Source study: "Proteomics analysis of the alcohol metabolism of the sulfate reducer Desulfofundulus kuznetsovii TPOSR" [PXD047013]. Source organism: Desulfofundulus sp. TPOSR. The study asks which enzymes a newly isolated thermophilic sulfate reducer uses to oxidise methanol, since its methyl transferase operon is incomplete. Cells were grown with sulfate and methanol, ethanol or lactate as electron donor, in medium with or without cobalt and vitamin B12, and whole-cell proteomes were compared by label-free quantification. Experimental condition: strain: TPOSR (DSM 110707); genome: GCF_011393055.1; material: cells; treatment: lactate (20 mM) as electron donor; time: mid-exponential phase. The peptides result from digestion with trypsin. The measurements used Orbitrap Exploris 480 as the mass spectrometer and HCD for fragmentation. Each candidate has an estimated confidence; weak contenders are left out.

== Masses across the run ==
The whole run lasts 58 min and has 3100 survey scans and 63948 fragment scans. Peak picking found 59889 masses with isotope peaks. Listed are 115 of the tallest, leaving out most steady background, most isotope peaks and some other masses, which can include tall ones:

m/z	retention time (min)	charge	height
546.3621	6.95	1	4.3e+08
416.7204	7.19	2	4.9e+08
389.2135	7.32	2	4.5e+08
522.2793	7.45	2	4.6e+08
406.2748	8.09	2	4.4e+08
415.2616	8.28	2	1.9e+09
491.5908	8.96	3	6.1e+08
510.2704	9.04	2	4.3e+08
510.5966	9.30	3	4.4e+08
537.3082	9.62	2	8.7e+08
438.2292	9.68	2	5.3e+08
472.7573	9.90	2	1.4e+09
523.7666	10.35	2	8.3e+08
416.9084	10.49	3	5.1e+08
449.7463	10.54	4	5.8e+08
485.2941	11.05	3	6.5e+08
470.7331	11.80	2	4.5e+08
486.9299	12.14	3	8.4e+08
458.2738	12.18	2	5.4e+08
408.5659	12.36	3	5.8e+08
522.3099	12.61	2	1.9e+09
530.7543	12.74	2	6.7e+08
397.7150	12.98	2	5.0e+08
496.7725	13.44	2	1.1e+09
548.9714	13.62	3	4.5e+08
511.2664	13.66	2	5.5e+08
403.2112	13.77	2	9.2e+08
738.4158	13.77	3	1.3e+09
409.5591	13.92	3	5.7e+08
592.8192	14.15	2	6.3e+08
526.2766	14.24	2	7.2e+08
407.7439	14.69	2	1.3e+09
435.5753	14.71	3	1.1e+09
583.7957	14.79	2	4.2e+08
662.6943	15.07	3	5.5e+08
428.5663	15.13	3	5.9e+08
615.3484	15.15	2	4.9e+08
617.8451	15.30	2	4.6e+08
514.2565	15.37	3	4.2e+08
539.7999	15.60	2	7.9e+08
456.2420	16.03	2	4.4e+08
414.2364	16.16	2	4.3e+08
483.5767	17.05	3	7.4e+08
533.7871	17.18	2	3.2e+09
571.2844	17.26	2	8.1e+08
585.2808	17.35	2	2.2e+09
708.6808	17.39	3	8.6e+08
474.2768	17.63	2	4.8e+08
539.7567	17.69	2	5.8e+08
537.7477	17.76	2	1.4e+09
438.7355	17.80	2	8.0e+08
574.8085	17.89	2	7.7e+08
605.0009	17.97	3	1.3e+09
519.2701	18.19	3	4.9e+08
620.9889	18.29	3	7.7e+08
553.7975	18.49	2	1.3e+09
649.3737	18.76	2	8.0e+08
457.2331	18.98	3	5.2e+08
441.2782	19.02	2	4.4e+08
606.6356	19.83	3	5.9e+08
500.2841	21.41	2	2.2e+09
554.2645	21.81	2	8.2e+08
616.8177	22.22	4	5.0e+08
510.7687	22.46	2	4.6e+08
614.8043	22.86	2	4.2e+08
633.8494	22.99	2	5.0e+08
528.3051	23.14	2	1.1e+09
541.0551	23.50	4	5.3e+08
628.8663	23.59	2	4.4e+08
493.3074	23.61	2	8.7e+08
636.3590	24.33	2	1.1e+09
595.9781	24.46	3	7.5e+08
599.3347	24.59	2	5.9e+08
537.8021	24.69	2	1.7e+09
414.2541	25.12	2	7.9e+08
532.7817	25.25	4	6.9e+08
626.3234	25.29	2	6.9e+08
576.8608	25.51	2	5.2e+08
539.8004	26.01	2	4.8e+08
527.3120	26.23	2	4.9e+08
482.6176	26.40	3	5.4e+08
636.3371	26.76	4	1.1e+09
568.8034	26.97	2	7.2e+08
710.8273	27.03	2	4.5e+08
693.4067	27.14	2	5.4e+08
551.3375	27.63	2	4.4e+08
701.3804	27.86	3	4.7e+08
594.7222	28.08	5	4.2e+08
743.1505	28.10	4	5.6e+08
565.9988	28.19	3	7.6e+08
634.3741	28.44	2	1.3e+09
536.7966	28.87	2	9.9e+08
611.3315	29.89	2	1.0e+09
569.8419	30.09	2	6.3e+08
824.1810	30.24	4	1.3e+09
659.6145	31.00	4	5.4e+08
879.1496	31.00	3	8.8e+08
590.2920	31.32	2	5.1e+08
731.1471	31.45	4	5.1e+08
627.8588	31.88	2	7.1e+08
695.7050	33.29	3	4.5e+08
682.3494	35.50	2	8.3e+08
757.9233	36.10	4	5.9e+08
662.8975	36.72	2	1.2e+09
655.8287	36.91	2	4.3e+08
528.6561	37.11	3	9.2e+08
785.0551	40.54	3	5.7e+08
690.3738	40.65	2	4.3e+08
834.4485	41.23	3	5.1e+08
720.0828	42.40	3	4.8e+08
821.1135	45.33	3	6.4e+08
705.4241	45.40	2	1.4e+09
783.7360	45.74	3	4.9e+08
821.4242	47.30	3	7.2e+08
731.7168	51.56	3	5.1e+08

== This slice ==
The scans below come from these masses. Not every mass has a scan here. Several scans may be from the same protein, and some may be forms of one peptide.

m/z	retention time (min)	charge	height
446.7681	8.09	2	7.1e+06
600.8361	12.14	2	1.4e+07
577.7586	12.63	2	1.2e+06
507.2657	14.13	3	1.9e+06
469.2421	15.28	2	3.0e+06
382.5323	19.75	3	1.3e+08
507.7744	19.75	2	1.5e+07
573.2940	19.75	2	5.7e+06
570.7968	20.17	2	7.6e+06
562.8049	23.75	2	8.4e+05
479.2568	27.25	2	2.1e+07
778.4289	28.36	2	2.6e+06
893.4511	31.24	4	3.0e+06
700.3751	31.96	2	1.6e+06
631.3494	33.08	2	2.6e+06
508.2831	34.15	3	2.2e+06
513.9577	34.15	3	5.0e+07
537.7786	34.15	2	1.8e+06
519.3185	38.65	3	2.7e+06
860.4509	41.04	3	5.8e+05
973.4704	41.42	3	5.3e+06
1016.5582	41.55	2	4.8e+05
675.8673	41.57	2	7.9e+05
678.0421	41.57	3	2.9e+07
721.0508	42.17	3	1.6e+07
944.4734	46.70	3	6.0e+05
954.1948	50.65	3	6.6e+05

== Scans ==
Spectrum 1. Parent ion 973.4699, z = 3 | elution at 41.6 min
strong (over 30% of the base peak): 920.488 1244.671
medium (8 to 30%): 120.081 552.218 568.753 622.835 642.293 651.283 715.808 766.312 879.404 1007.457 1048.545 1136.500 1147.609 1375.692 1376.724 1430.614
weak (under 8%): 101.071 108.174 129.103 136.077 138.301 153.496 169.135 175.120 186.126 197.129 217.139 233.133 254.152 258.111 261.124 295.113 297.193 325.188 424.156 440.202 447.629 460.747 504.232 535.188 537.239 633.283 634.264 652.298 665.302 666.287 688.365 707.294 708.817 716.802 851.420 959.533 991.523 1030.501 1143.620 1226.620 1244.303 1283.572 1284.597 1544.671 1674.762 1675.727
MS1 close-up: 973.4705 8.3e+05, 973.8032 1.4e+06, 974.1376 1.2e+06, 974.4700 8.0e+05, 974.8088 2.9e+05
Ranked matches:
#1 HADNNVDIQEFM(ox)IMPVGAPNFAEALR with an M+3 precursor, uncertain
#2 HADNNVDIQEFM(ox)IMPVGAPN(deam)FAEALR with an M+2 precursor, outside chance
Either deamidation, or the instrument picked a heavier isotope.
From: a variant or close relative of Enolase (eno, A0A1M6C4K1, Desulfofundulus thermosubterraneus)
Ions assigned (top candidate):
  175.12 y1+ +R
  552.22 b5+
  651.28 b6+ +V
  766.31 b7+ +D
  879.40 b8+ +I
  440.20 b8++
  1007.46 b9+ +Q
  504.23 b9++
  1136.50 b10+ +E
  568.75 b10++
  1283.57 b11+ +F
  642.29 b11++
  1430.61 b12+ +M(ox)
  715.81 b12++
  535.19 b5-NH3+
  633.28 b6-H2O+
  634.26 b6-NH3+
  707.29 b12-NH3++
  254.15 internal-PVG
  325.19 internal-PVGA
  424.16 internal-EFM(ox)
  537.24 internal-EFM(ox)I
  101.07 imm. Q
  120.08 imm. F

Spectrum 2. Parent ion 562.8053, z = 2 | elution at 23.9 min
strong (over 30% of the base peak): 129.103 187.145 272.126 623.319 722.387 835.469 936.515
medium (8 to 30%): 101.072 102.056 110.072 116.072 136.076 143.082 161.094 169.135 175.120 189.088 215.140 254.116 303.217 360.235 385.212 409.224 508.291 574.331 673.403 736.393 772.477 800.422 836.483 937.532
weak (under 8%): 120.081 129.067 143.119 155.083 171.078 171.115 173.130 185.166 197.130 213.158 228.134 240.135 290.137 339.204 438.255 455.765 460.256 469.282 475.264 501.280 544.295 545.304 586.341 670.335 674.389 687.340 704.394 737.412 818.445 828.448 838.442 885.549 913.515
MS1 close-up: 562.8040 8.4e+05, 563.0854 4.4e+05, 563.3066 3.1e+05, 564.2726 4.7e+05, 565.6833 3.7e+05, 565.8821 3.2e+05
Ranked matches:
#1 STTIVDVYAR, secure
From: Enolase (eno, A0A1M6C4K1, Desulfofundulus thermosubterraneus)
Ions assigned:
  175.12 y1+ +R
  409.22 y3+ +YA
  508.29 y4+ +V
  623.32 y5+ +D
  722.39 y6+ +V
  835.47 y7+ +I
  936.52 y8+ +T
  189.09 b2+ +ST
  290.14 b3+ +T
  818.45 y7-NH3+
  460.26 y8-NH3++
  171.08 b2-H2O+
  272.13 b3-H2O+
  385.21 b4-H2O+
  161.09 a2+
  187.15 internal-TI-CO
  197.13 internal-TI-H2O
  215.14 internal-TI
  136.08 imm. Y

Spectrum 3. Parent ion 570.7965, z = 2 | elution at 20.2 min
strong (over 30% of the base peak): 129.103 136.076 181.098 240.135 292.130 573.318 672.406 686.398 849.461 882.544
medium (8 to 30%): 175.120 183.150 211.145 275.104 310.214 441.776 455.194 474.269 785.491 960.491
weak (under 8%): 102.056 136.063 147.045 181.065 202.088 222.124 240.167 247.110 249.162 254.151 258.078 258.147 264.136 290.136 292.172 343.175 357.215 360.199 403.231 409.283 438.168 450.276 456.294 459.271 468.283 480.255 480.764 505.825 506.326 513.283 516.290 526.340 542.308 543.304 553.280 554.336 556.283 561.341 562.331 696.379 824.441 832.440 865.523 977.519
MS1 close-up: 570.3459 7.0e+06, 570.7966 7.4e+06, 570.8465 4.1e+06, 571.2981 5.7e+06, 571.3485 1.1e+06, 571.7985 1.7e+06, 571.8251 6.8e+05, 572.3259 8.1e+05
Ranked matches:
#1 YQYLGGVNAR, secure
From: Enolase (eno, A0A1M6C4K1, Desulfofundulus thermosubterraneus)
Ions assigned:
  175.12 y1+ +R
  360.20 y3+ +NA
  459.27 y4+ +V
  516.29 y5+ +G
  573.32 y6+ +G
  686.40 y7+ +L
  849.46 y8+ +Y
  977.52 y9+ +Q
  292.13 b2+ +YQ
  455.19 b3+ +Y
  343.18 y3-NH3+
  556.28 y6-NH3+
  832.44 y8-NH3+
  960.49 y9-NH3+
  275.10 b2-NH3+
  438.17 b3-NH3+
  264.14 a2+
  136.08 imm. Y

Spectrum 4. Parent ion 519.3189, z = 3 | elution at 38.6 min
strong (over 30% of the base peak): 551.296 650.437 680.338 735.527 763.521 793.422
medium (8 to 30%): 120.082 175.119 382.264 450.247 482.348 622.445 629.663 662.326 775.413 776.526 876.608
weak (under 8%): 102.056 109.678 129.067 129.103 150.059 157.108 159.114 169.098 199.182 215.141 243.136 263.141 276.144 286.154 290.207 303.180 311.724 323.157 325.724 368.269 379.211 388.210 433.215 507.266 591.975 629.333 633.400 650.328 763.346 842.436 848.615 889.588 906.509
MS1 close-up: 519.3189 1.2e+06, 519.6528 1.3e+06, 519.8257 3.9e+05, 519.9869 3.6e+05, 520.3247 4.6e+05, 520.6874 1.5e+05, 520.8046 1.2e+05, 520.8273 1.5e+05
Ranked matches:
#1 LRVLPALLETFQR, secure
From: Pimeloyl-ACP methyl ester carboxylesterase (SAMN02745219_00895, A0A1M6DFB6, Desulfofundulus thermosubterraneus)
Ions assigned:
  175.12 y1+ +R
  303.18 y2+ +Q
  450.25 y3+ +F
  551.30 y4+ +T
  680.34 y5+ +E
  793.42 y6+ +L
  906.51 y7+ +L
  482.35 b4+
  290.21 b5++ +P
  650.44 b6+ +A
  325.72 b6++
  763.52 b7+ +L
  382.26 b7++
  876.61 b8+ +L
  157.11 y1-H2O+
  286.15 y2-NH3+
  662.33 y5-H2O+
  775.41 y6-H2O+
  388.21 y6-H2O++
  622.45 a6+
  735.53 a7+
  848.62 a8+
  169.10 internal-PA
  215.14 internal-LE-CO
  243.14 internal-LE
  102.06 imm. E
  120.08 imm. F

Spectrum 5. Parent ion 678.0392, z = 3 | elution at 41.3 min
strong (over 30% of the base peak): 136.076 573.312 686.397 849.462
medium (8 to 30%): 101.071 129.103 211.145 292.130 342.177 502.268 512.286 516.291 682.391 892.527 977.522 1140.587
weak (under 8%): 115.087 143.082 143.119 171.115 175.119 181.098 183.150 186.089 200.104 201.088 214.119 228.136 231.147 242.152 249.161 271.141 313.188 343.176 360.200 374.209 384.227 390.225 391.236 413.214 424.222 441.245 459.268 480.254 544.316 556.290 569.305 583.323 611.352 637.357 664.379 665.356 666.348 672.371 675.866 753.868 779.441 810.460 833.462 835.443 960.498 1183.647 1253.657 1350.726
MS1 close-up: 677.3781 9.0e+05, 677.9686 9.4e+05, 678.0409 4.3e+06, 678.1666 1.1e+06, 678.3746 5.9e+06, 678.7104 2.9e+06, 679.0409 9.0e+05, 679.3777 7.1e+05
Relative to scan 3, this peptide measures about 891.52 Da heavier. Recurring here: scan 3's y1+, y3+, y4+, y5+, y6+, y7+, y8+ and y9+. Moved by the same mass: that scan's b2+ to 1183.65 (b12+ here).
Ranked matches:
#1 AAAQAVGLPLYQYLGGVNAR, secure
From: Enolase (eno, A0A1M6C4K1, Desulfofundulus thermosubterraneus)
Ions assigned:
  175.12 y1+ +R
  360.20 y3+ +NA
  459.27 y4+ +V
  516.29 y5+ +G
  573.31 y6+ +G
  686.40 y7+ +L
  849.46 y8+ +Y
  977.52 y9+ +Q
  1140.59 y10+ +Y
  1253.66 y11+ +L
  1350.73 y12+ +P
  675.87 y12++
  810.46 y15++ +VGL
  143.08 b2+ +AA
  214.12 b3+ +A
  342.18 b4+ +Q
  413.21 b5+ +A
  512.29 b6+ +V
  569.31 b7+ +G
  682.39 b8+ +L
  779.44 b9+ +P
  892.53 b10+ +L
  1183.65 b12+ +YQ
  343.18 y3-NH3+
  556.29 y6-NH3+
  960.50 y9-NH3+
  664.38 b8-H2O+
  665.36 b8-NH3+
  115.09 a2+
  672.37 p-NH3+++
  143.12 internal-AV-CO
  171.12 internal-AV
  183.15 internal-LP-CO
  186.09 internal-NA
  200.10 internal-AQ
  211.15 internal-LP
  228.14 internal-AVG
  271.14 internal-AAQ
  292.13 internal-YQ
  374.21 internal-PLY
  502.27 internal-PLYQ
  101.07 imm. Q
  136.08 imm. Y

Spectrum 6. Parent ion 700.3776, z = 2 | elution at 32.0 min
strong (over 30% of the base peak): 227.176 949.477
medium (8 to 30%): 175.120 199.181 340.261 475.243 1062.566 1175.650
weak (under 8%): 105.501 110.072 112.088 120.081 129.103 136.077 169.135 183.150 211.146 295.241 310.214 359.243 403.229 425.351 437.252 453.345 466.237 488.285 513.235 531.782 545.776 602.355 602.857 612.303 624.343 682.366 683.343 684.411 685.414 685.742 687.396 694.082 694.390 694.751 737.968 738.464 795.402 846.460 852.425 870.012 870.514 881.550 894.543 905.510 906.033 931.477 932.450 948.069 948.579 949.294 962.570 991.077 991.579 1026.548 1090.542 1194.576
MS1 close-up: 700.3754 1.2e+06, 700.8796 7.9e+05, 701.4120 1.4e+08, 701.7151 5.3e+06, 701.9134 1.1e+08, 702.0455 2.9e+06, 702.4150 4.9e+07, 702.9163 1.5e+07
Ranked matches:
#1 LPVPM(ox)MNILNGGK, probable
From: Enolase (eno, A0A1M6C4K1, Desulfofundulus thermosubterraneus)
Ions assigned:
  488.29 y5+
  846.46 y8+ +MNI
  1090.54 y10+ +PM(ox)
  545.78 y10++
  211.15 b2+ +LP
  310.21 b3+ +V
  129.10 y1-H2O+
  1026.55 y10-CH4SO+
  183.15 a2+

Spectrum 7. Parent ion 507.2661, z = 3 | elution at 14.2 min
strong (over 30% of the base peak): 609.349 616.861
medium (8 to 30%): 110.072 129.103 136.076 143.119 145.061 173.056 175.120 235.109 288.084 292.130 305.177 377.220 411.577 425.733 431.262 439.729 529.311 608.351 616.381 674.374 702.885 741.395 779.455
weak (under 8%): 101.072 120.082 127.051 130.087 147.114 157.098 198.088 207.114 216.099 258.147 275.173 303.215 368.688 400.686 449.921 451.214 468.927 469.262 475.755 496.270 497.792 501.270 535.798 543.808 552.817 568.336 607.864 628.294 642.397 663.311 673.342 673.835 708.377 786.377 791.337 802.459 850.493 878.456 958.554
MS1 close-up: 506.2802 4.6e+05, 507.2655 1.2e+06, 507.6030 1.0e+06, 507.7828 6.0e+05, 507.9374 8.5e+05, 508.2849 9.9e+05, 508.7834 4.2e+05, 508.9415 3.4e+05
Ranked matches:
#1 DGDPSRYLGKGVQK, probable
From: Enolase (eno, A0A1M6C4K1, Desulfofundulus thermosubterraneus)
Ions assigned:
  147.11 y1+ +K
  275.17 y2+ +Q
  431.26 y4+ +GV
  616.38 y6+ +GK
  568.34 y10++
  616.86 y11++ +P
  411.58 y11+++
  674.37 y12++ +D
  449.92 y12+++
  702.89 y13++ +G
  468.93 y13+++
  173.06 b2+ +DG
  288.08 b3+ +D
  791.34 b7+
  129.10 y1-H2O+
  130.09 y1-NH3+
  258.15 y2-NH3+
  608.35 y11-NH3++
  145.06 a2+
  501.27 p-H2O+++
  101.07 imm. Q
  136.08 imm. Y
  469.26 y13+++ M+1

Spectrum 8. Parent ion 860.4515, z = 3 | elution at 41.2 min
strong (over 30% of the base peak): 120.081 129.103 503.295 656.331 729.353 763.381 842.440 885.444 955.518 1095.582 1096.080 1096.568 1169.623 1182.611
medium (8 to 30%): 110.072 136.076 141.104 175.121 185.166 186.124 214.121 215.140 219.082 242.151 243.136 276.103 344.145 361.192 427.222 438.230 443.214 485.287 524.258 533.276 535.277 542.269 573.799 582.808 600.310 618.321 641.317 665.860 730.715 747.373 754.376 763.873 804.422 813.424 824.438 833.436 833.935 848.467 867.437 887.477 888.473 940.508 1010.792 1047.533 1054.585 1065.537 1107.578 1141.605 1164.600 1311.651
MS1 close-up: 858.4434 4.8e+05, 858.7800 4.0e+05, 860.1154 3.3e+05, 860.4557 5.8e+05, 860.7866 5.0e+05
Ranked matches: unidentified

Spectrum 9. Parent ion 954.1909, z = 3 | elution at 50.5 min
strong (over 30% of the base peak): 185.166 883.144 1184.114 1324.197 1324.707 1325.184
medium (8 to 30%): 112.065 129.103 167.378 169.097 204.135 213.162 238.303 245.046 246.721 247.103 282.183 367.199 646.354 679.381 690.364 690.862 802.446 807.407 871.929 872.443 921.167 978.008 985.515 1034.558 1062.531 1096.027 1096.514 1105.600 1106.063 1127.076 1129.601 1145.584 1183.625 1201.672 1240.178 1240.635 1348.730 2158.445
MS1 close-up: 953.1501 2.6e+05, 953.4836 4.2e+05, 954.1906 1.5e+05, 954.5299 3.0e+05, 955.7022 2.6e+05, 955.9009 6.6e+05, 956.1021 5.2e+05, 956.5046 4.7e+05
Ranked matches:
#1 VLPALLETFQRGEHYAELIQLAYGK with an M+1 precursor, probable
From: Pimeloyl-ACP methyl ester carboxylesterase (SAMN02745219_00895, A0A1M6DFB6, Desulfofundulus thermosubterraneus)
Ions assigned:
  204.14 y2+ +GK
  367.20 y3+ +Y
  679.38 y6+ +QLA
  1062.53 y18++
  1127.08 y19++ +E
  1183.63 y20++ +L
  1324.20 y23++ +PAL
  883.14 y23+++
  213.16 b2+ +VL
  978.01 b17++
  1034.56 b18++ +L
  129.10 y1-H2O+
  1348.73 b24-NH3++
  185.17 a2+
  282.18 internal-LPA
  1324.71 y23++ M+1

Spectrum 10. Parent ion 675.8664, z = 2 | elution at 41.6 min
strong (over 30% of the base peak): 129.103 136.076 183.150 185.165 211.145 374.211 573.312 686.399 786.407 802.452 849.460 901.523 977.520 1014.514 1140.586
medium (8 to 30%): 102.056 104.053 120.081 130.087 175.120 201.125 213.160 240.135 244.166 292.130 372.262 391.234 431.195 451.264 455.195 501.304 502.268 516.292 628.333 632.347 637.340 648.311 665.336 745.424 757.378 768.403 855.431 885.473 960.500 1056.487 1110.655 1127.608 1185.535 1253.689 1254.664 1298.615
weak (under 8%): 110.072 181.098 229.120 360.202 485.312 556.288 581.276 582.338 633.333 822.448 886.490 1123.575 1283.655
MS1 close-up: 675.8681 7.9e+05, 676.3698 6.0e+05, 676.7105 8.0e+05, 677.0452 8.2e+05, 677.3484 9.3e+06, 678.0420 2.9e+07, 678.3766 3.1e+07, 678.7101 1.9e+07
Against scan 3, this peptide measures about 210.14 Da heavier. The peaks in common include scan 3's y1+, y3+, y5+, y6+, y7+, y8+ and y9+. Shifted by that mass: that scan's b2+ to 502.27 (b4+ here), b3+ to 665.34 (b5+ here).
Ranked matches:
#1 PLYQYLGGVNAR, secure
From: Enolase (eno, A0A1M6C4K1, Desulfofundulus thermosubterraneus)
Ions assigned:
  175.12 y1+ +R
  360.20 y3+ +NA
  516.29 y5+ +GV
  573.31 y6+ +G
  686.40 y7+ +L
  849.46 y8+ +Y
  977.52 y9+ +Q
  1140.59 y10+ +Y
  211.15 b2+ +PL
  374.21 b3+ +Y
  502.27 b4+ +Q
  665.34 b5+ +Y
  556.29 y6-NH3+
  960.50 y9-NH3+
  648.31 b5-NH3+
  183.15 a2+
  637.34 a5+
  292.13 internal-YQ
  455.20 internal-YQY
  136.08 imm. Y

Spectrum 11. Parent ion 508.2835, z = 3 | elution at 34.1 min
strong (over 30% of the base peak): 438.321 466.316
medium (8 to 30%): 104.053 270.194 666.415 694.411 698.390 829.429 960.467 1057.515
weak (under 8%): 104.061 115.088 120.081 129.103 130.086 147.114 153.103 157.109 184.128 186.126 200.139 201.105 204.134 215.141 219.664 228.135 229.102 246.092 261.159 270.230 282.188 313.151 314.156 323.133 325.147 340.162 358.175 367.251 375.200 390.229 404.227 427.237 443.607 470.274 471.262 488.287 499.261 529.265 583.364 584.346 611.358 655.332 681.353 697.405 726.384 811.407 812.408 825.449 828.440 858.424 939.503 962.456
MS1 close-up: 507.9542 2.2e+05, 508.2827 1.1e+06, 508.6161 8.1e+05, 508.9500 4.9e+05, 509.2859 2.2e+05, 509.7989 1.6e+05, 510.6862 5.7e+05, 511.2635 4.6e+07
Ranked matches: not identified

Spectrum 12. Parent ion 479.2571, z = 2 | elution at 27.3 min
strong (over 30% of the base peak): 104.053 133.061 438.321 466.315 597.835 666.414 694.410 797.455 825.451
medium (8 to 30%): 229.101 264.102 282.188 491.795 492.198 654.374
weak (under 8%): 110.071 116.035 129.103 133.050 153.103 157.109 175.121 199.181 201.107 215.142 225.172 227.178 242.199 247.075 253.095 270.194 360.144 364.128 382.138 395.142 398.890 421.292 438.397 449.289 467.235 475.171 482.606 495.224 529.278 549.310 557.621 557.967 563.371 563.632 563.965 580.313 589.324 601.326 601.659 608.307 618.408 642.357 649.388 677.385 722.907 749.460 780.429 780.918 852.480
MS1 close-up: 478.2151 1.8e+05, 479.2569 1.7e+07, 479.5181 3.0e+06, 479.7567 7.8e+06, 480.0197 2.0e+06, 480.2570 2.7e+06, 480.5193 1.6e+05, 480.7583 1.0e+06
Ranked matches:
#1 RLPVPMMN, secure
From: Enolase (eno, A0A1M6C4K1, Desulfofundulus thermosubterraneus)
Ions assigned:
  133.06 y1+ +N
  264.10 y2+ +M
  395.14 y3+ +M
  492.20 y4+ +P
  270.19 b2+ +RL
  466.32 b4+ +PV
  563.37 b5+ +P
  282.19 b5++
  694.41 b6+ +M
  825.45 b7+ +M
  116.04 y1-NH3+
  247.08 y2-NH3+
  475.17 y4-NH3+
  449.29 b4-NH3+
  677.39 b6-NH3+
  242.20 a2+
  438.32 a4+
  666.41 a6+
  797.46 a7+
  201.11 internal-PM-CO
  229.10 internal-PM
  360.14 internal-PMM
  104.05 imm. M

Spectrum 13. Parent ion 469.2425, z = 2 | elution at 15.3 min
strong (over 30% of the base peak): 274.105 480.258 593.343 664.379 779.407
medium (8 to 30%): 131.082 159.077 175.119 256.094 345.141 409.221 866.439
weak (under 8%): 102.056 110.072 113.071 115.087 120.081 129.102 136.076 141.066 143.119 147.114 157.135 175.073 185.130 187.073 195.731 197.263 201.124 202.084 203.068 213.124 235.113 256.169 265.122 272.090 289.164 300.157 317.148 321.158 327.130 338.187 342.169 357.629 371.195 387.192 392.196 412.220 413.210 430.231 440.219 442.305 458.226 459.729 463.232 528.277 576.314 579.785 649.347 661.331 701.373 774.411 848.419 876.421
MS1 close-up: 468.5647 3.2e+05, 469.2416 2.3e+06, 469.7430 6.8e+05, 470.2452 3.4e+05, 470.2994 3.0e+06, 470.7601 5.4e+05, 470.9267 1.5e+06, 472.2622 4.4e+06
Ranked matches:
#1 ASDAIAAYR, secure
From: Pimeloyl-ACP methyl ester carboxylesterase (SAMN02745219_00895, A0A1M6DFB6, Desulfofundulus thermosubterraneus)
Ions assigned:
  175.12 y1+ +R
  338.19 y2+ +Y
  409.22 y3+ +A
  480.26 y4+ +A
  593.34 y5+ +I
  664.38 y6+ +A
  779.41 y7+ +D
  866.44 y8+ +S
  159.08 b2+ +AS
  274.11 b3+ +D
  345.14 b4+ +A
  458.23 b5+ +I
  321.16 y2-NH3+
  392.20 y3-NH3+
  463.23 y4-NH3+
  576.31 y5-NH3+
  141.07 b2-H2O+
  256.09 b3-H2O+
  327.13 b4-H2O+
  440.22 b5-H2O+
  131.08 a2+
  317.15 a4+
  430.23 a5+
  157.14 internal-AI-CO
  175.07 internal-SD-CO
  185.13 internal-AI
  187.07 internal-DA
  203.07 internal-SD
  300.16 internal-DAI
  371.20 internal-DAIA
  136.08 imm. Y

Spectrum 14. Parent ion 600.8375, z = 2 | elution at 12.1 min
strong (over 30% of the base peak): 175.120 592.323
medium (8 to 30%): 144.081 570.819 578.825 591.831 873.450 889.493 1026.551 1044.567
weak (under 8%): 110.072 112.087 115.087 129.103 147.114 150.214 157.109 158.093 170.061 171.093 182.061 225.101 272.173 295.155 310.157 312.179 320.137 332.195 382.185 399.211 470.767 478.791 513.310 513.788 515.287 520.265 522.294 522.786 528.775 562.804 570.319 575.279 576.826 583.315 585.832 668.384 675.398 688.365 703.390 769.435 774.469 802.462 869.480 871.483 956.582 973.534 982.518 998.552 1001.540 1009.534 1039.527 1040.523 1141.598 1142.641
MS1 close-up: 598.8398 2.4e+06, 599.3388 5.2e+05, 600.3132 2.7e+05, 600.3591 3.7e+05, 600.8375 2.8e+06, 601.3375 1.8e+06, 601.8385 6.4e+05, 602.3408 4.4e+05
Ranked matches:
#1 RAGFTAVVSHR, secure
From: Enolase (eno, A0A1M6C4K1, Desulfofundulus thermosubterraneus)
Ions assigned:
  175.12 y1+ +R
  312.18 y2+ +H
  399.21 y3+ +S
  668.38 y6+ +AVV
  769.44 y7+ +T
  973.53 y9+ +GF
  1044.57 y10+ +A
  522.79 y10++
  703.39 b7+
  802.46 b8+ +V
  889.49 b9+ +S
  1026.55 b10+ +H
  157.11 y1-H2O+
  158.09 y1-NH3+
  295.16 y2-NH3+
  382.19 y3-NH3+
  871.48 b9-H2O+
  1009.53 b10-NH3+
  675.40 a7+
  774.47 a8+
  998.55 a10+
  591.83 p-H2O++
  592.32 p-NH3++
  225.10 internal-SH
  110.07 imm. H
  112.09 imm. R-NH3

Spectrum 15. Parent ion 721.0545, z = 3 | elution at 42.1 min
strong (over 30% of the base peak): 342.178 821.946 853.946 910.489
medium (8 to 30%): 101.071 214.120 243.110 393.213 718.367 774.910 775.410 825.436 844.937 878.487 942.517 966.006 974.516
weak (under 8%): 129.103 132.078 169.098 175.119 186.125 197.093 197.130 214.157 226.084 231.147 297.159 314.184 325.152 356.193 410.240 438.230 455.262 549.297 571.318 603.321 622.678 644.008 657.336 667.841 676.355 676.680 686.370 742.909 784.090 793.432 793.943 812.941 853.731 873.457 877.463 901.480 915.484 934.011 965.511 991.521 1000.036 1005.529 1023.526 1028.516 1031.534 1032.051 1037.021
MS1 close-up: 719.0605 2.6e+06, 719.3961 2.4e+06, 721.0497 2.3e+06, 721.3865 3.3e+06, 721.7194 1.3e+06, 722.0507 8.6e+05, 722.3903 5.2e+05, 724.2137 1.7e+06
Ranked matches: unknown

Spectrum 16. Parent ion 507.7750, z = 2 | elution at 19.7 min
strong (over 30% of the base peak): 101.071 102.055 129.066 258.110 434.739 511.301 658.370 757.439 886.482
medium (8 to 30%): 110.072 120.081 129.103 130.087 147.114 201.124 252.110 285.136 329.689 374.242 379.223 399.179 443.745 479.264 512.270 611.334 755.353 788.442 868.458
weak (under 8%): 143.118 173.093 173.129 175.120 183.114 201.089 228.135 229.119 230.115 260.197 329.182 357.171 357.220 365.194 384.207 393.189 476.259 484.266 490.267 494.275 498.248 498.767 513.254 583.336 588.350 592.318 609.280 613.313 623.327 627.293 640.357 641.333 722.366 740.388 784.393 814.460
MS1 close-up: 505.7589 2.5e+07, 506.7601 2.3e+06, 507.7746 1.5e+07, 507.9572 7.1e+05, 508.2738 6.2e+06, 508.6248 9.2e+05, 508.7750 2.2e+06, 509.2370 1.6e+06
Ranked matches:
#1 GAEVFHNLK, secure
From: Enolase (eno, A0A1M6C4K1, Desulfofundulus thermosubterraneus)
Ions assigned:
  147.11 y1+ +K
  260.20 y2+ +L
  374.24 y3+ +N
  511.30 y4+ +H
  658.37 y5+ +F
  329.69 y5++
  757.44 y6+ +V
  379.22 y6++
  886.48 y7+ +E
  443.75 y7++
  479.26 y8++ +A
  129.07 b2+ +GA
  258.11 b3+ +E
  755.35 b7+
  129.10 y1-H2O+
  130.09 y1-NH3+
  494.28 y4-NH3+
  434.74 y7-H2O++
  101.07 a2+
  230.12 a3+
  498.77 p-H2O++
  173.09 internal-AE-CO
  201.09 internal-AE
  201.12 internal-EV-CO
  228.14 internal-NL
  229.12 internal-EV
  252.11 internal-HN
  285.14 internal-FH
  365.19 internal-HNL
  384.21 internal-VFH
  399.18 internal-FHN
  498.25 internal-VFHN
  102.06 imm. E
  110.07 imm. H
  120.08 imm. F

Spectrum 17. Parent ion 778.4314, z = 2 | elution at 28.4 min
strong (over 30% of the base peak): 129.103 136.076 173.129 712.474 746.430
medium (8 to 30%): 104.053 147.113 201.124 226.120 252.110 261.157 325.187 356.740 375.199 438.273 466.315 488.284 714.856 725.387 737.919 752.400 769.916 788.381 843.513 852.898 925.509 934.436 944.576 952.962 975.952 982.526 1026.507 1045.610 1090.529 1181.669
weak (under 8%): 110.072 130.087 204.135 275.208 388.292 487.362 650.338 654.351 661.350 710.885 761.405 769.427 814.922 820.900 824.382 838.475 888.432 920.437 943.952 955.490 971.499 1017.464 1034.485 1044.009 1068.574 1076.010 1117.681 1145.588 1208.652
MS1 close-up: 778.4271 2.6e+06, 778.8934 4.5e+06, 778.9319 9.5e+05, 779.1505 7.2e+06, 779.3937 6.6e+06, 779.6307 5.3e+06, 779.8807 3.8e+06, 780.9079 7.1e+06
Ranked matches:
#1 RLPVPM(ox)MNILNGGK, uncertain
#2 RLPVPMM(ox)NILNGGK, uncertain
Same sequence; the site is what is uncertain.
From: Enolase (eno, A0A1M6C4K1, Desulfofundulus thermosubterraneus)
Ions assigned (top candidate):
  147.11 y1+ +K
  204.14 y2+ +G
  261.16 y3+ +G
  375.20 y4+ +N
  488.28 y5+ +L
  466.32 b4+
  955.49 b8+
  1068.57 b9+ +I
  1181.67 b10+ +L
  129.10 y1-H2O+
  130.09 y1-NH3+
  746.43 p-CH4SO++
  769.43 p-H2O++
  769.92 p-NH3++
  104.05 imm. M
Likely interfering peptide: SLGPFEPHRLHLDEM(ox)EYTTMPQVLKK, 4+, precursor 778.90. Ions: b2+ 201.12, y2+ 275.21, y3+ 388.29, y4+ 487.36, y6+ 712.47, y7+ 843.51, y9+ 1045.61

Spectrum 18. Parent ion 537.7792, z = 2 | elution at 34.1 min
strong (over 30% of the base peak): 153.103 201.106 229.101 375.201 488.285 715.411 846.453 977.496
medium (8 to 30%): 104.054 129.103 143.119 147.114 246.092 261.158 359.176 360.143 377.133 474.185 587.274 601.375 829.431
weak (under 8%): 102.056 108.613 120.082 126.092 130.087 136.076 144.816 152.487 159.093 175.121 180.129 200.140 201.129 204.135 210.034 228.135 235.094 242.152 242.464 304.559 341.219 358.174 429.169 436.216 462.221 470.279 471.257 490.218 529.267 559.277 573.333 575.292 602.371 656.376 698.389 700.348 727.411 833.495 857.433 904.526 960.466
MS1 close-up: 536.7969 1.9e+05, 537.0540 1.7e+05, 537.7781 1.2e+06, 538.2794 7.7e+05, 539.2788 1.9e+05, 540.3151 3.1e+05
Ranked matches:
#1 PMMNILNGGK, secure
From: Enolase (eno, A0A1M6C4K1, Desulfofundulus thermosubterraneus)
Ions assigned:
  147.11 y1+ +K
  204.14 y2+ +G
  261.16 y3+ +G
  375.20 y4+ +N
  488.29 y5+ +L
  601.38 y6+ +I
  715.41 y7+ +N
  846.45 y8+ +M
  977.50 y9+ +M
  229.10 b2+ +PM
  360.14 b3+ +M
  474.19 b4+ +N
  587.27 b5+ +I
  700.35 b6+ +L
  129.10 y1-H2O+
  130.09 y1-NH3+
  358.17 y4-NH3+
  471.26 y5-NH3+
  698.39 y7-NH3+
  829.43 y8-NH3+
  960.47 y9-NH3+
  201.11 a2+
  559.28 a5+
  529.27 p-NH3++
  200.14 internal-NI-CO
  228.14 internal-NI
  246.09 internal-MN
  341.22 internal-NIL
  359.18 internal-MNI
  377.13 internal-MMN
  490.22 internal-MMNI
  104.05 imm. M

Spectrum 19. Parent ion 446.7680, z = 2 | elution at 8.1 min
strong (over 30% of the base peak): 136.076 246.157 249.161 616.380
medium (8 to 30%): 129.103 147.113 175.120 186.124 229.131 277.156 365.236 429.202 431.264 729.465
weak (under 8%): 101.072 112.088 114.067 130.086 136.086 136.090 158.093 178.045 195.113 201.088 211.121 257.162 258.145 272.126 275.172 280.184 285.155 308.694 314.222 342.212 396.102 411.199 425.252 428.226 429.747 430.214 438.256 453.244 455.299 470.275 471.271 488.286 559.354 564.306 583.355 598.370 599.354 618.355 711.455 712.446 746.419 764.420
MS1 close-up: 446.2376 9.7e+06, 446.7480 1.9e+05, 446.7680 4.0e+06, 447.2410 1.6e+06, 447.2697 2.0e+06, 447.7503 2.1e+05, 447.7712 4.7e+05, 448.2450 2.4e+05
Relative to scan 7, the neutral mass is about 627.26 Da lighter. Recurring here: that scan's y1+, y2+, y4+ and y6+.
Ranked matches:
#1 YLGKGVQK, secure
From: Enolase (eno, A0A1M6C4K1, Desulfofundulus thermosubterraneus)
Ions assigned:
  147.11 y1+ +K
  275.17 y2+ +Q
  431.26 y4+ +GV
  559.35 y5+ +K
  280.18 y5++
  616.38 y6+ +G
  308.69 y6++
  729.47 y7+ +L
  365.24 y7++
  277.16 b2+ +YL
  746.42 b7+
  129.10 y1-H2O+
  130.09 y1-NH3+
  257.16 y2-H2O+
  258.15 y2-NH3+
  599.35 y6-NH3+
  249.16 a2+
  438.26 p-NH3++
  186.12 internal-GK
  285.16 internal-GVQ
  342.21 internal-GKGV
  101.07 imm. Q
  136.08 imm. Y

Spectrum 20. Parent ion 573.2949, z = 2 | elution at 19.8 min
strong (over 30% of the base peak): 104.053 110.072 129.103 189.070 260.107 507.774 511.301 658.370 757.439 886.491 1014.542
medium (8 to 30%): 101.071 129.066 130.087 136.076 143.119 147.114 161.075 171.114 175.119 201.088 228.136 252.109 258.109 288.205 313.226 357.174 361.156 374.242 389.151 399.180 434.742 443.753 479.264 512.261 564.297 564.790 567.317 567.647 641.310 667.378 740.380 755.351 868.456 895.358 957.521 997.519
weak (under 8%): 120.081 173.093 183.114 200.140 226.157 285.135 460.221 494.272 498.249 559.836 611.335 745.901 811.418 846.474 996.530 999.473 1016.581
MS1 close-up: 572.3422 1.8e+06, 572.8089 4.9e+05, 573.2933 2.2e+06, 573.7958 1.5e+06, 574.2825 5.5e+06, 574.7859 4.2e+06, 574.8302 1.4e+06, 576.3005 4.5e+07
Against scan 16, the neutral mass is about 131.04 Da heavier. The two peak together, so the shorter may have broken off the longer in the ion source. Recurring here: that scan's y1+, y3+, y4+, y5+, y6+, y7+ and y8++. Moved by the same mass: scan 16's b2+ to 260.11 (b3+ here), b3+ to 389.15 (b4+ here).
Ranked matches:
#1 MGAEVFHNLK, secure
From: Enolase (eno, A0A1M6C4K1, Desulfofundulus thermosubterraneus)
Ions assigned:
  147.11 y1+ +K
  374.24 y3+ +NL
  511.30 y4+ +H
  658.37 y5+ +F
  757.44 y6+ +V
  886.49 y7+ +E
  957.52 y8+ +A
  479.26 y8++
  1014.54 y9+ +G
  507.77 y9++
  189.07 b2+ +MG
  260.11 b3+ +A
  389.15 b4+ +E
  999.47 b9+
  129.10 y1-H2O+
  130.09 y1-NH3+
  494.27 y4-NH3+
  434.74 y7-H2O++
  996.53 y9-H2O+
  997.52 y9-NH3+
  161.08 a2+
  361.16 a4+
  101.07 internal-GA-CO
  129.07 internal-GA
  173.09 internal-AE-CO
  200.14 internal-NL-CO
  201.09 internal-AE
  228.14 internal-NL
  252.11 internal-HN
  258.11 internal-GAE
  285.14 internal-FH
  399.18 internal-FHN
  498.25 internal-VFHN
  512.26 internal-FHNL
  104.05 imm. M
  110.07 imm. H
  120.08 imm. F

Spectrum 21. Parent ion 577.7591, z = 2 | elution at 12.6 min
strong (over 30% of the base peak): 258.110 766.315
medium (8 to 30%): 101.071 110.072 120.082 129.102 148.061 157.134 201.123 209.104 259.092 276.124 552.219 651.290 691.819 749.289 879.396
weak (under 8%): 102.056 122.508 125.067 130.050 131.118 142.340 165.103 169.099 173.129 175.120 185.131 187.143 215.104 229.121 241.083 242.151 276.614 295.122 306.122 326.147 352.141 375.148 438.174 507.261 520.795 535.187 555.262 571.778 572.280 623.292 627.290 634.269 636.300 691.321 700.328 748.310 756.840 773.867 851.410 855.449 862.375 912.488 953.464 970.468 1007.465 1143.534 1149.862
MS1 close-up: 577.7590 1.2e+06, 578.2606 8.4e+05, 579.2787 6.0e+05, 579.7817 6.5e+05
Ranked matches:
#1 HADNNVDIQE, secure
From: Enolase (eno, A0A1M6C4K1, Desulfofundulus thermosubterraneus)
Ions assigned:
  148.06 y1+ +E
  276.12 y2+ +Q
  209.10 b2+ +HA
  438.17 b4+ +DN
  552.22 b5+ +N
  276.61 b5++
  651.29 b6+ +V
  326.15 b6++
  766.32 b7+ +D
  879.40 b8+ +I
  1007.47 b9+ +Q
  130.05 y1-H2O+
  258.11 y2-H2O+
  259.09 y2-NH3+
  306.12 b3-H2O+
  535.19 b5-NH3+
  634.27 b6-NH3+
  748.31 b7-H2O+
  749.29 b7-NH3+
  375.15 b7-NH3++
  862.38 b8-NH3+
  623.29 a6+
  851.41 a8+
  201.12 internal-DI-CO
  215.10 internal-VD
  229.12 internal-DI
  242.15 internal-IQ
  101.07 imm. Q
  102.06 imm. E
  110.07 imm. H

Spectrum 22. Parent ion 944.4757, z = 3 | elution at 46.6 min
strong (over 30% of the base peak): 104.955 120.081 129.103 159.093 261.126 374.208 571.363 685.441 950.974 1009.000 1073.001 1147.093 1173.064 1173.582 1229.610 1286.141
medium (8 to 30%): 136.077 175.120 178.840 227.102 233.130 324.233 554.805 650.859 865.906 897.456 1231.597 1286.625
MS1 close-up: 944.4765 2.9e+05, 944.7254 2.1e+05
Ranked matches:
#1 YPILSIEDGLAEDDWENWPKLTAR, probable
From: Enolase (eno, A0A1M6C4K1, Desulfofundulus thermosubterraneus)
Ions assigned:
  175.12 y1+ +R
  685.44 y6+
  650.86 y10++
  865.91 y14++
  950.97 y16++ +GL
  1073.00 y18++ +ED
  1173.06 y20++ +SI
  1229.61 y21++ +L
  1286.14 y22++ +I
  261.13 b2+ +YP
  374.21 b3+ +I
  571.36 y5-NH3+
  233.13 a2+
  136.08 imm. Y
  159.09 imm. W

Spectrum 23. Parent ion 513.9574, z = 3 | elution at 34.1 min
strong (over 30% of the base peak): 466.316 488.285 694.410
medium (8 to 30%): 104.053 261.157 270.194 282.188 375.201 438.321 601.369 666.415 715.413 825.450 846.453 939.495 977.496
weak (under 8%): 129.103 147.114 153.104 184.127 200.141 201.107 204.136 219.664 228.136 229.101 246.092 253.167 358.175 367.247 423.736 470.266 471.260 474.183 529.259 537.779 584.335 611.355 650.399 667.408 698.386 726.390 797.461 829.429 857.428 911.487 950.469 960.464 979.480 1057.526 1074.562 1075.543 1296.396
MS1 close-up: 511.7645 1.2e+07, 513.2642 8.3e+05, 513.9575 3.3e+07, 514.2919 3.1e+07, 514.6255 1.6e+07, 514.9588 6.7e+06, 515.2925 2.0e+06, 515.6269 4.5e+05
Against scan 18, the neutral mass is about 465.31 Da heavier. The two peak together, so the shorter may have broken off the longer in the ion source. The peaks in common include that scan's y2+, y3+, y4+, y5+, y6+, y7+, y8+ and y9+. Shifted by that mass: scan 18's b2+ to 694.41 (b6+ here), b3+ to 825.45 (b7+ here), b4+ to 939.50 (b8+ here).
Ranked matches:
#1 RLPVPMMNILNGGK, secure
From: Enolase (eno, A0A1M6C4K1, Desulfofundulus thermosubterraneus)
Ions assigned:
  147.11 y1+ +K
  204.14 y2+ +G
  261.16 y3+ +G
  375.20 y4+ +N
  488.29 y5+ +L
  601.37 y6+ +I
  715.41 y7+ +N
  846.45 y8+ +M
  977.50 y9+ +M
  537.78 y10++ +P
  270.19 b2+ +RL
  367.25 b3+ +P
  184.13 b3++
  466.32 b4+ +V
  282.19 b5++ +P
  694.41 b6+ +M
  825.45 b7+ +M
  939.50 b8+ +N
  129.10 y1-H2O+
  358.18 y4-NH3+
  471.26 y5-NH3+
  698.39 y7-NH3+
  829.43 y8-NH3+
  960.46 y9-NH3+
  1057.53 y10-NH3+
  529.26 y10-NH3++
  253.17 b2-NH3+
  438.32 a4+
  666.42 a6+
  797.46 a7+
  200.14 internal-NI-CO
  201.11 internal-PM-CO
  228.14 internal-NI
  229.10 internal-PM
  246.09 internal-MN
  474.18 internal-PMMN
  104.05 imm. M

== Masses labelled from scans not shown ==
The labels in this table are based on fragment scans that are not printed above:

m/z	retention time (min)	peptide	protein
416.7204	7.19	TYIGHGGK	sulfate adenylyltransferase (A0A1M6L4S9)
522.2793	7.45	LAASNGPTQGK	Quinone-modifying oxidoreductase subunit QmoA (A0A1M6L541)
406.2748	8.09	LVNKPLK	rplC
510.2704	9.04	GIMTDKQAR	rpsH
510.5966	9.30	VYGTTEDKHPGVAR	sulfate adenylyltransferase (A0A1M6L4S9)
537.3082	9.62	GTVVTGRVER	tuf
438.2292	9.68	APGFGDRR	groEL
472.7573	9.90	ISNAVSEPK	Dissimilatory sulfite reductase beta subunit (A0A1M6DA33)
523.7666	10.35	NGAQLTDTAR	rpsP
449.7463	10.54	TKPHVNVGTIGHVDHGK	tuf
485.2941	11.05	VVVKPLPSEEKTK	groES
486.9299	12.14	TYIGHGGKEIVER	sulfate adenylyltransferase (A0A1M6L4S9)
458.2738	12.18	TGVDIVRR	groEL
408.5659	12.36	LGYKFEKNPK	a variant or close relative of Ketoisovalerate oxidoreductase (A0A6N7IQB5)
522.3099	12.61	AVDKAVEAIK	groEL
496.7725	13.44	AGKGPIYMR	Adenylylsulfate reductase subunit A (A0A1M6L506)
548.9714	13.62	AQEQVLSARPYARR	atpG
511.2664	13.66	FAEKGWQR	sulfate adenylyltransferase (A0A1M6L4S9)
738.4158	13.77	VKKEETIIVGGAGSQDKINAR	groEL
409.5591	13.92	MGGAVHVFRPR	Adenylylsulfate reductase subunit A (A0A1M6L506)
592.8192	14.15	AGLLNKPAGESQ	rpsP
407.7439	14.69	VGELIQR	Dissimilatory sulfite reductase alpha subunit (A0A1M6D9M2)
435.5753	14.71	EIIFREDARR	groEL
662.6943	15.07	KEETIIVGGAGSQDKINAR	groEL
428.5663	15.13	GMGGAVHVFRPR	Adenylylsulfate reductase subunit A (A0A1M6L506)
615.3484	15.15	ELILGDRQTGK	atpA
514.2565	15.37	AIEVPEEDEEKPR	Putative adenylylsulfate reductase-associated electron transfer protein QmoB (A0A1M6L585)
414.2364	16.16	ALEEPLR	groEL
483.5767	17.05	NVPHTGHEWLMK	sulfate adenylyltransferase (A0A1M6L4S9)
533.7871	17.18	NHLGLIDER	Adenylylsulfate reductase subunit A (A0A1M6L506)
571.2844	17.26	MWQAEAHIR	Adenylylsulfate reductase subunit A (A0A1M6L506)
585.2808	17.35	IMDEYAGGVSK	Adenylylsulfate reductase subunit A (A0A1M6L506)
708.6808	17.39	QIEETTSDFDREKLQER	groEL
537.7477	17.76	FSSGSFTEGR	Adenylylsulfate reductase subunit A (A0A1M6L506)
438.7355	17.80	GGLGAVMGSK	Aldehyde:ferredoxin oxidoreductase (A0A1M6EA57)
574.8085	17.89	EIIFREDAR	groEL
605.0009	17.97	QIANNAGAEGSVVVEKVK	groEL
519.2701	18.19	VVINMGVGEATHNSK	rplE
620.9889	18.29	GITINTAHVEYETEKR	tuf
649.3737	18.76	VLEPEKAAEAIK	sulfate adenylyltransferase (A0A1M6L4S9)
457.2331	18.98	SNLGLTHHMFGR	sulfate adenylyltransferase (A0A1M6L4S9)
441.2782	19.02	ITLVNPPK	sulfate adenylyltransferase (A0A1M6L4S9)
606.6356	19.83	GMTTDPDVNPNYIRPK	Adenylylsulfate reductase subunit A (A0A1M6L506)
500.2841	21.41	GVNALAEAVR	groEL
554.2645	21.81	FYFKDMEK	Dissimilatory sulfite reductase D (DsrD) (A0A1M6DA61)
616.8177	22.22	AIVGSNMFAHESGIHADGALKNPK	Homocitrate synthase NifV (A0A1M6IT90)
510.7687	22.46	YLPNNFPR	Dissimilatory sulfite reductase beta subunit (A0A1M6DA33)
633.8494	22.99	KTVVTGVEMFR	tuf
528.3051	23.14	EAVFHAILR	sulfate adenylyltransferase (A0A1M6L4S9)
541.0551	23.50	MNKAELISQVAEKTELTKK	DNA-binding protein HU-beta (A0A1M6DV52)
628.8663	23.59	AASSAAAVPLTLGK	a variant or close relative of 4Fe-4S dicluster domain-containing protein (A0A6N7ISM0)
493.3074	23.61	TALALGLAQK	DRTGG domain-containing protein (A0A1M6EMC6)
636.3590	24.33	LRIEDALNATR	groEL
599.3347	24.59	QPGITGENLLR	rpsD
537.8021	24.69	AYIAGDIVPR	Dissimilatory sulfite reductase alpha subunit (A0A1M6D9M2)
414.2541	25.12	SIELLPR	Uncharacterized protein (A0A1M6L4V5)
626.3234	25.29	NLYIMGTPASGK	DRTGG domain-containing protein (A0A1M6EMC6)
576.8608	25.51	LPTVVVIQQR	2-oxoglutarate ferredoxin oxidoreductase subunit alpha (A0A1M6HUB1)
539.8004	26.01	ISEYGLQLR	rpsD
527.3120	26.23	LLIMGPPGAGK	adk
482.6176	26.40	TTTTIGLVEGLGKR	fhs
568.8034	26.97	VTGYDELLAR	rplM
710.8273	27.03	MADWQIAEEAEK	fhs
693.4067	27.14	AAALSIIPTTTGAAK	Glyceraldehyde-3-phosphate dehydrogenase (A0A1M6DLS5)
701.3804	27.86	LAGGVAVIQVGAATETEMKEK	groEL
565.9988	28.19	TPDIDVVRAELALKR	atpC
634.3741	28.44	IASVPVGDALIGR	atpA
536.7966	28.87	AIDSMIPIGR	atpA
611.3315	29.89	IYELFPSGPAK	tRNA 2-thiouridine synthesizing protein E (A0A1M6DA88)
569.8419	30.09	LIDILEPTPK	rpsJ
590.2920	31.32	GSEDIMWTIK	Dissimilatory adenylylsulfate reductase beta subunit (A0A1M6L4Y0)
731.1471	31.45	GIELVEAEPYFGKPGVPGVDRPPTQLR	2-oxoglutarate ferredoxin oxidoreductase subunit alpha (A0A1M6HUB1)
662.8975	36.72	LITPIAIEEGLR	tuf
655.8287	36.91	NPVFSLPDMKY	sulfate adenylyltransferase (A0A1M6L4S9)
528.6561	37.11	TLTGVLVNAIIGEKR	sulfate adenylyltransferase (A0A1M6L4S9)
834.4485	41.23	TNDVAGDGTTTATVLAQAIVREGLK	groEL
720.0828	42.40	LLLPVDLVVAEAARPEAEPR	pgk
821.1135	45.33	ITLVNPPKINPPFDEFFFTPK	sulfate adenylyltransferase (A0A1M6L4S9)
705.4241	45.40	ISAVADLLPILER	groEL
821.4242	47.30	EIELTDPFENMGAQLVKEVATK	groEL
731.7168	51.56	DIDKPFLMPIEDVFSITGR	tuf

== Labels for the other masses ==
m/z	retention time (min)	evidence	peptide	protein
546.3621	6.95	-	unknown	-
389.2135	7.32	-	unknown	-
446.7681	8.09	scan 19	YLGKGVQK	eno
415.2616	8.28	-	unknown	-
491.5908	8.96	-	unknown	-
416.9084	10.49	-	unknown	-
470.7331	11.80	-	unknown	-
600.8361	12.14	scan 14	RAGFTAVVSHR	eno
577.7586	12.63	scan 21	HADNNVDIQE	eno
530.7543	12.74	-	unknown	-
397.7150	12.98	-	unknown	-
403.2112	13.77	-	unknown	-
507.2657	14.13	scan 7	DGDPSRYLGKGVQK	eno
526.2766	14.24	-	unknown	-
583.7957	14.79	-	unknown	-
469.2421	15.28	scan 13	ASDAIAAYR	Pimeloyl-ACP methyl ester carboxylesterase (A0A1M6DFB6)
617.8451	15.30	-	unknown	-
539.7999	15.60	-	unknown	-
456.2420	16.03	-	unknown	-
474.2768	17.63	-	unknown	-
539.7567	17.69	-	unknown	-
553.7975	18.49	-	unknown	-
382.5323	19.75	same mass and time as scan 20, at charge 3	MGAEVFHNLK	eno
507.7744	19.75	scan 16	GAEVFHNLK	eno
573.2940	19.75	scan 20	MGAEVFHNLK	eno
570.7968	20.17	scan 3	YQYLGGVNAR	eno
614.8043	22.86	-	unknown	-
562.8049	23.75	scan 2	STTIVDVYAR	eno
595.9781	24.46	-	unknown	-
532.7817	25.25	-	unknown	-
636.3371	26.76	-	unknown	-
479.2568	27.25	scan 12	RLPVPMMN	eno
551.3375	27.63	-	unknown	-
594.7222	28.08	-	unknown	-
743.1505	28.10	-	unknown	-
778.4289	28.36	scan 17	RLPVPM(ox)MNILNGGK (site uncertain)	eno
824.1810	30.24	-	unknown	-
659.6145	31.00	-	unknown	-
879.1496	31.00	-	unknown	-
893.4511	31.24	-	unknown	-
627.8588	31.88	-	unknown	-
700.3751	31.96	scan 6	LPVPM(ox)MNILNGGK	eno
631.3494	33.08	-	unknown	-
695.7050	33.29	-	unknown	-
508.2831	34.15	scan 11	unknown	-
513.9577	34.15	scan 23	RLPVPMMNILNGGK	eno
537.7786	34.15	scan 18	PMMNILNGGK	eno
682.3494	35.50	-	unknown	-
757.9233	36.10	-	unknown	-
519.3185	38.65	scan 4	LRVLPALLETFQR	Pimeloyl-ACP methyl ester carboxylesterase (A0A1M6DFB6)
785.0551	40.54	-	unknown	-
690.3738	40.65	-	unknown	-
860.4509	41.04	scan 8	unknown	-
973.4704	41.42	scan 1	HADNNVDIQEFM(ox)IMPVGAPNFAEALR with an M+3 precursor (uncertain)	a variant or close relative of eno
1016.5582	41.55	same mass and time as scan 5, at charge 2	AAAQAVGLPLYQYLGGVNAR	eno
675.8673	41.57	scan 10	PLYQYLGGVNAR	eno
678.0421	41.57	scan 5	AAAQAVGLPLYQYLGGVNAR	eno
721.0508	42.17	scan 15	unknown	-
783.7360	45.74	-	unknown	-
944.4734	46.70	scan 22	YPILSIEDGLAEDDWENWPKLTAR	eno
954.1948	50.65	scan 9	VLPALLETFQRGEHYAELIQLAYGK with an M+1 precursor	Pimeloyl-ACP methyl ester carboxylesterase (A0A1M6DFB6)

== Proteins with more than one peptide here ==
- Scans 1, 2, 3, 5, 6, 7, 10, 12, 14, 16, 17, 18, 19, 20, 21, 22 and 23: 16 peptides of Enolase (eno, A0A1M6C4K1, Desulfofundulus thermosubterraneus) or of its close relatives.
- Scans 4, 9 and 13: 3 peptides of Pimeloyl-ACP methyl ester carboxylesterase (SAMN02745219_00895, A0A1M6DFB6, Desulfofundulus thermosubterraneus). These scans cover residues 68-76 and 126-152 of its 267 residues.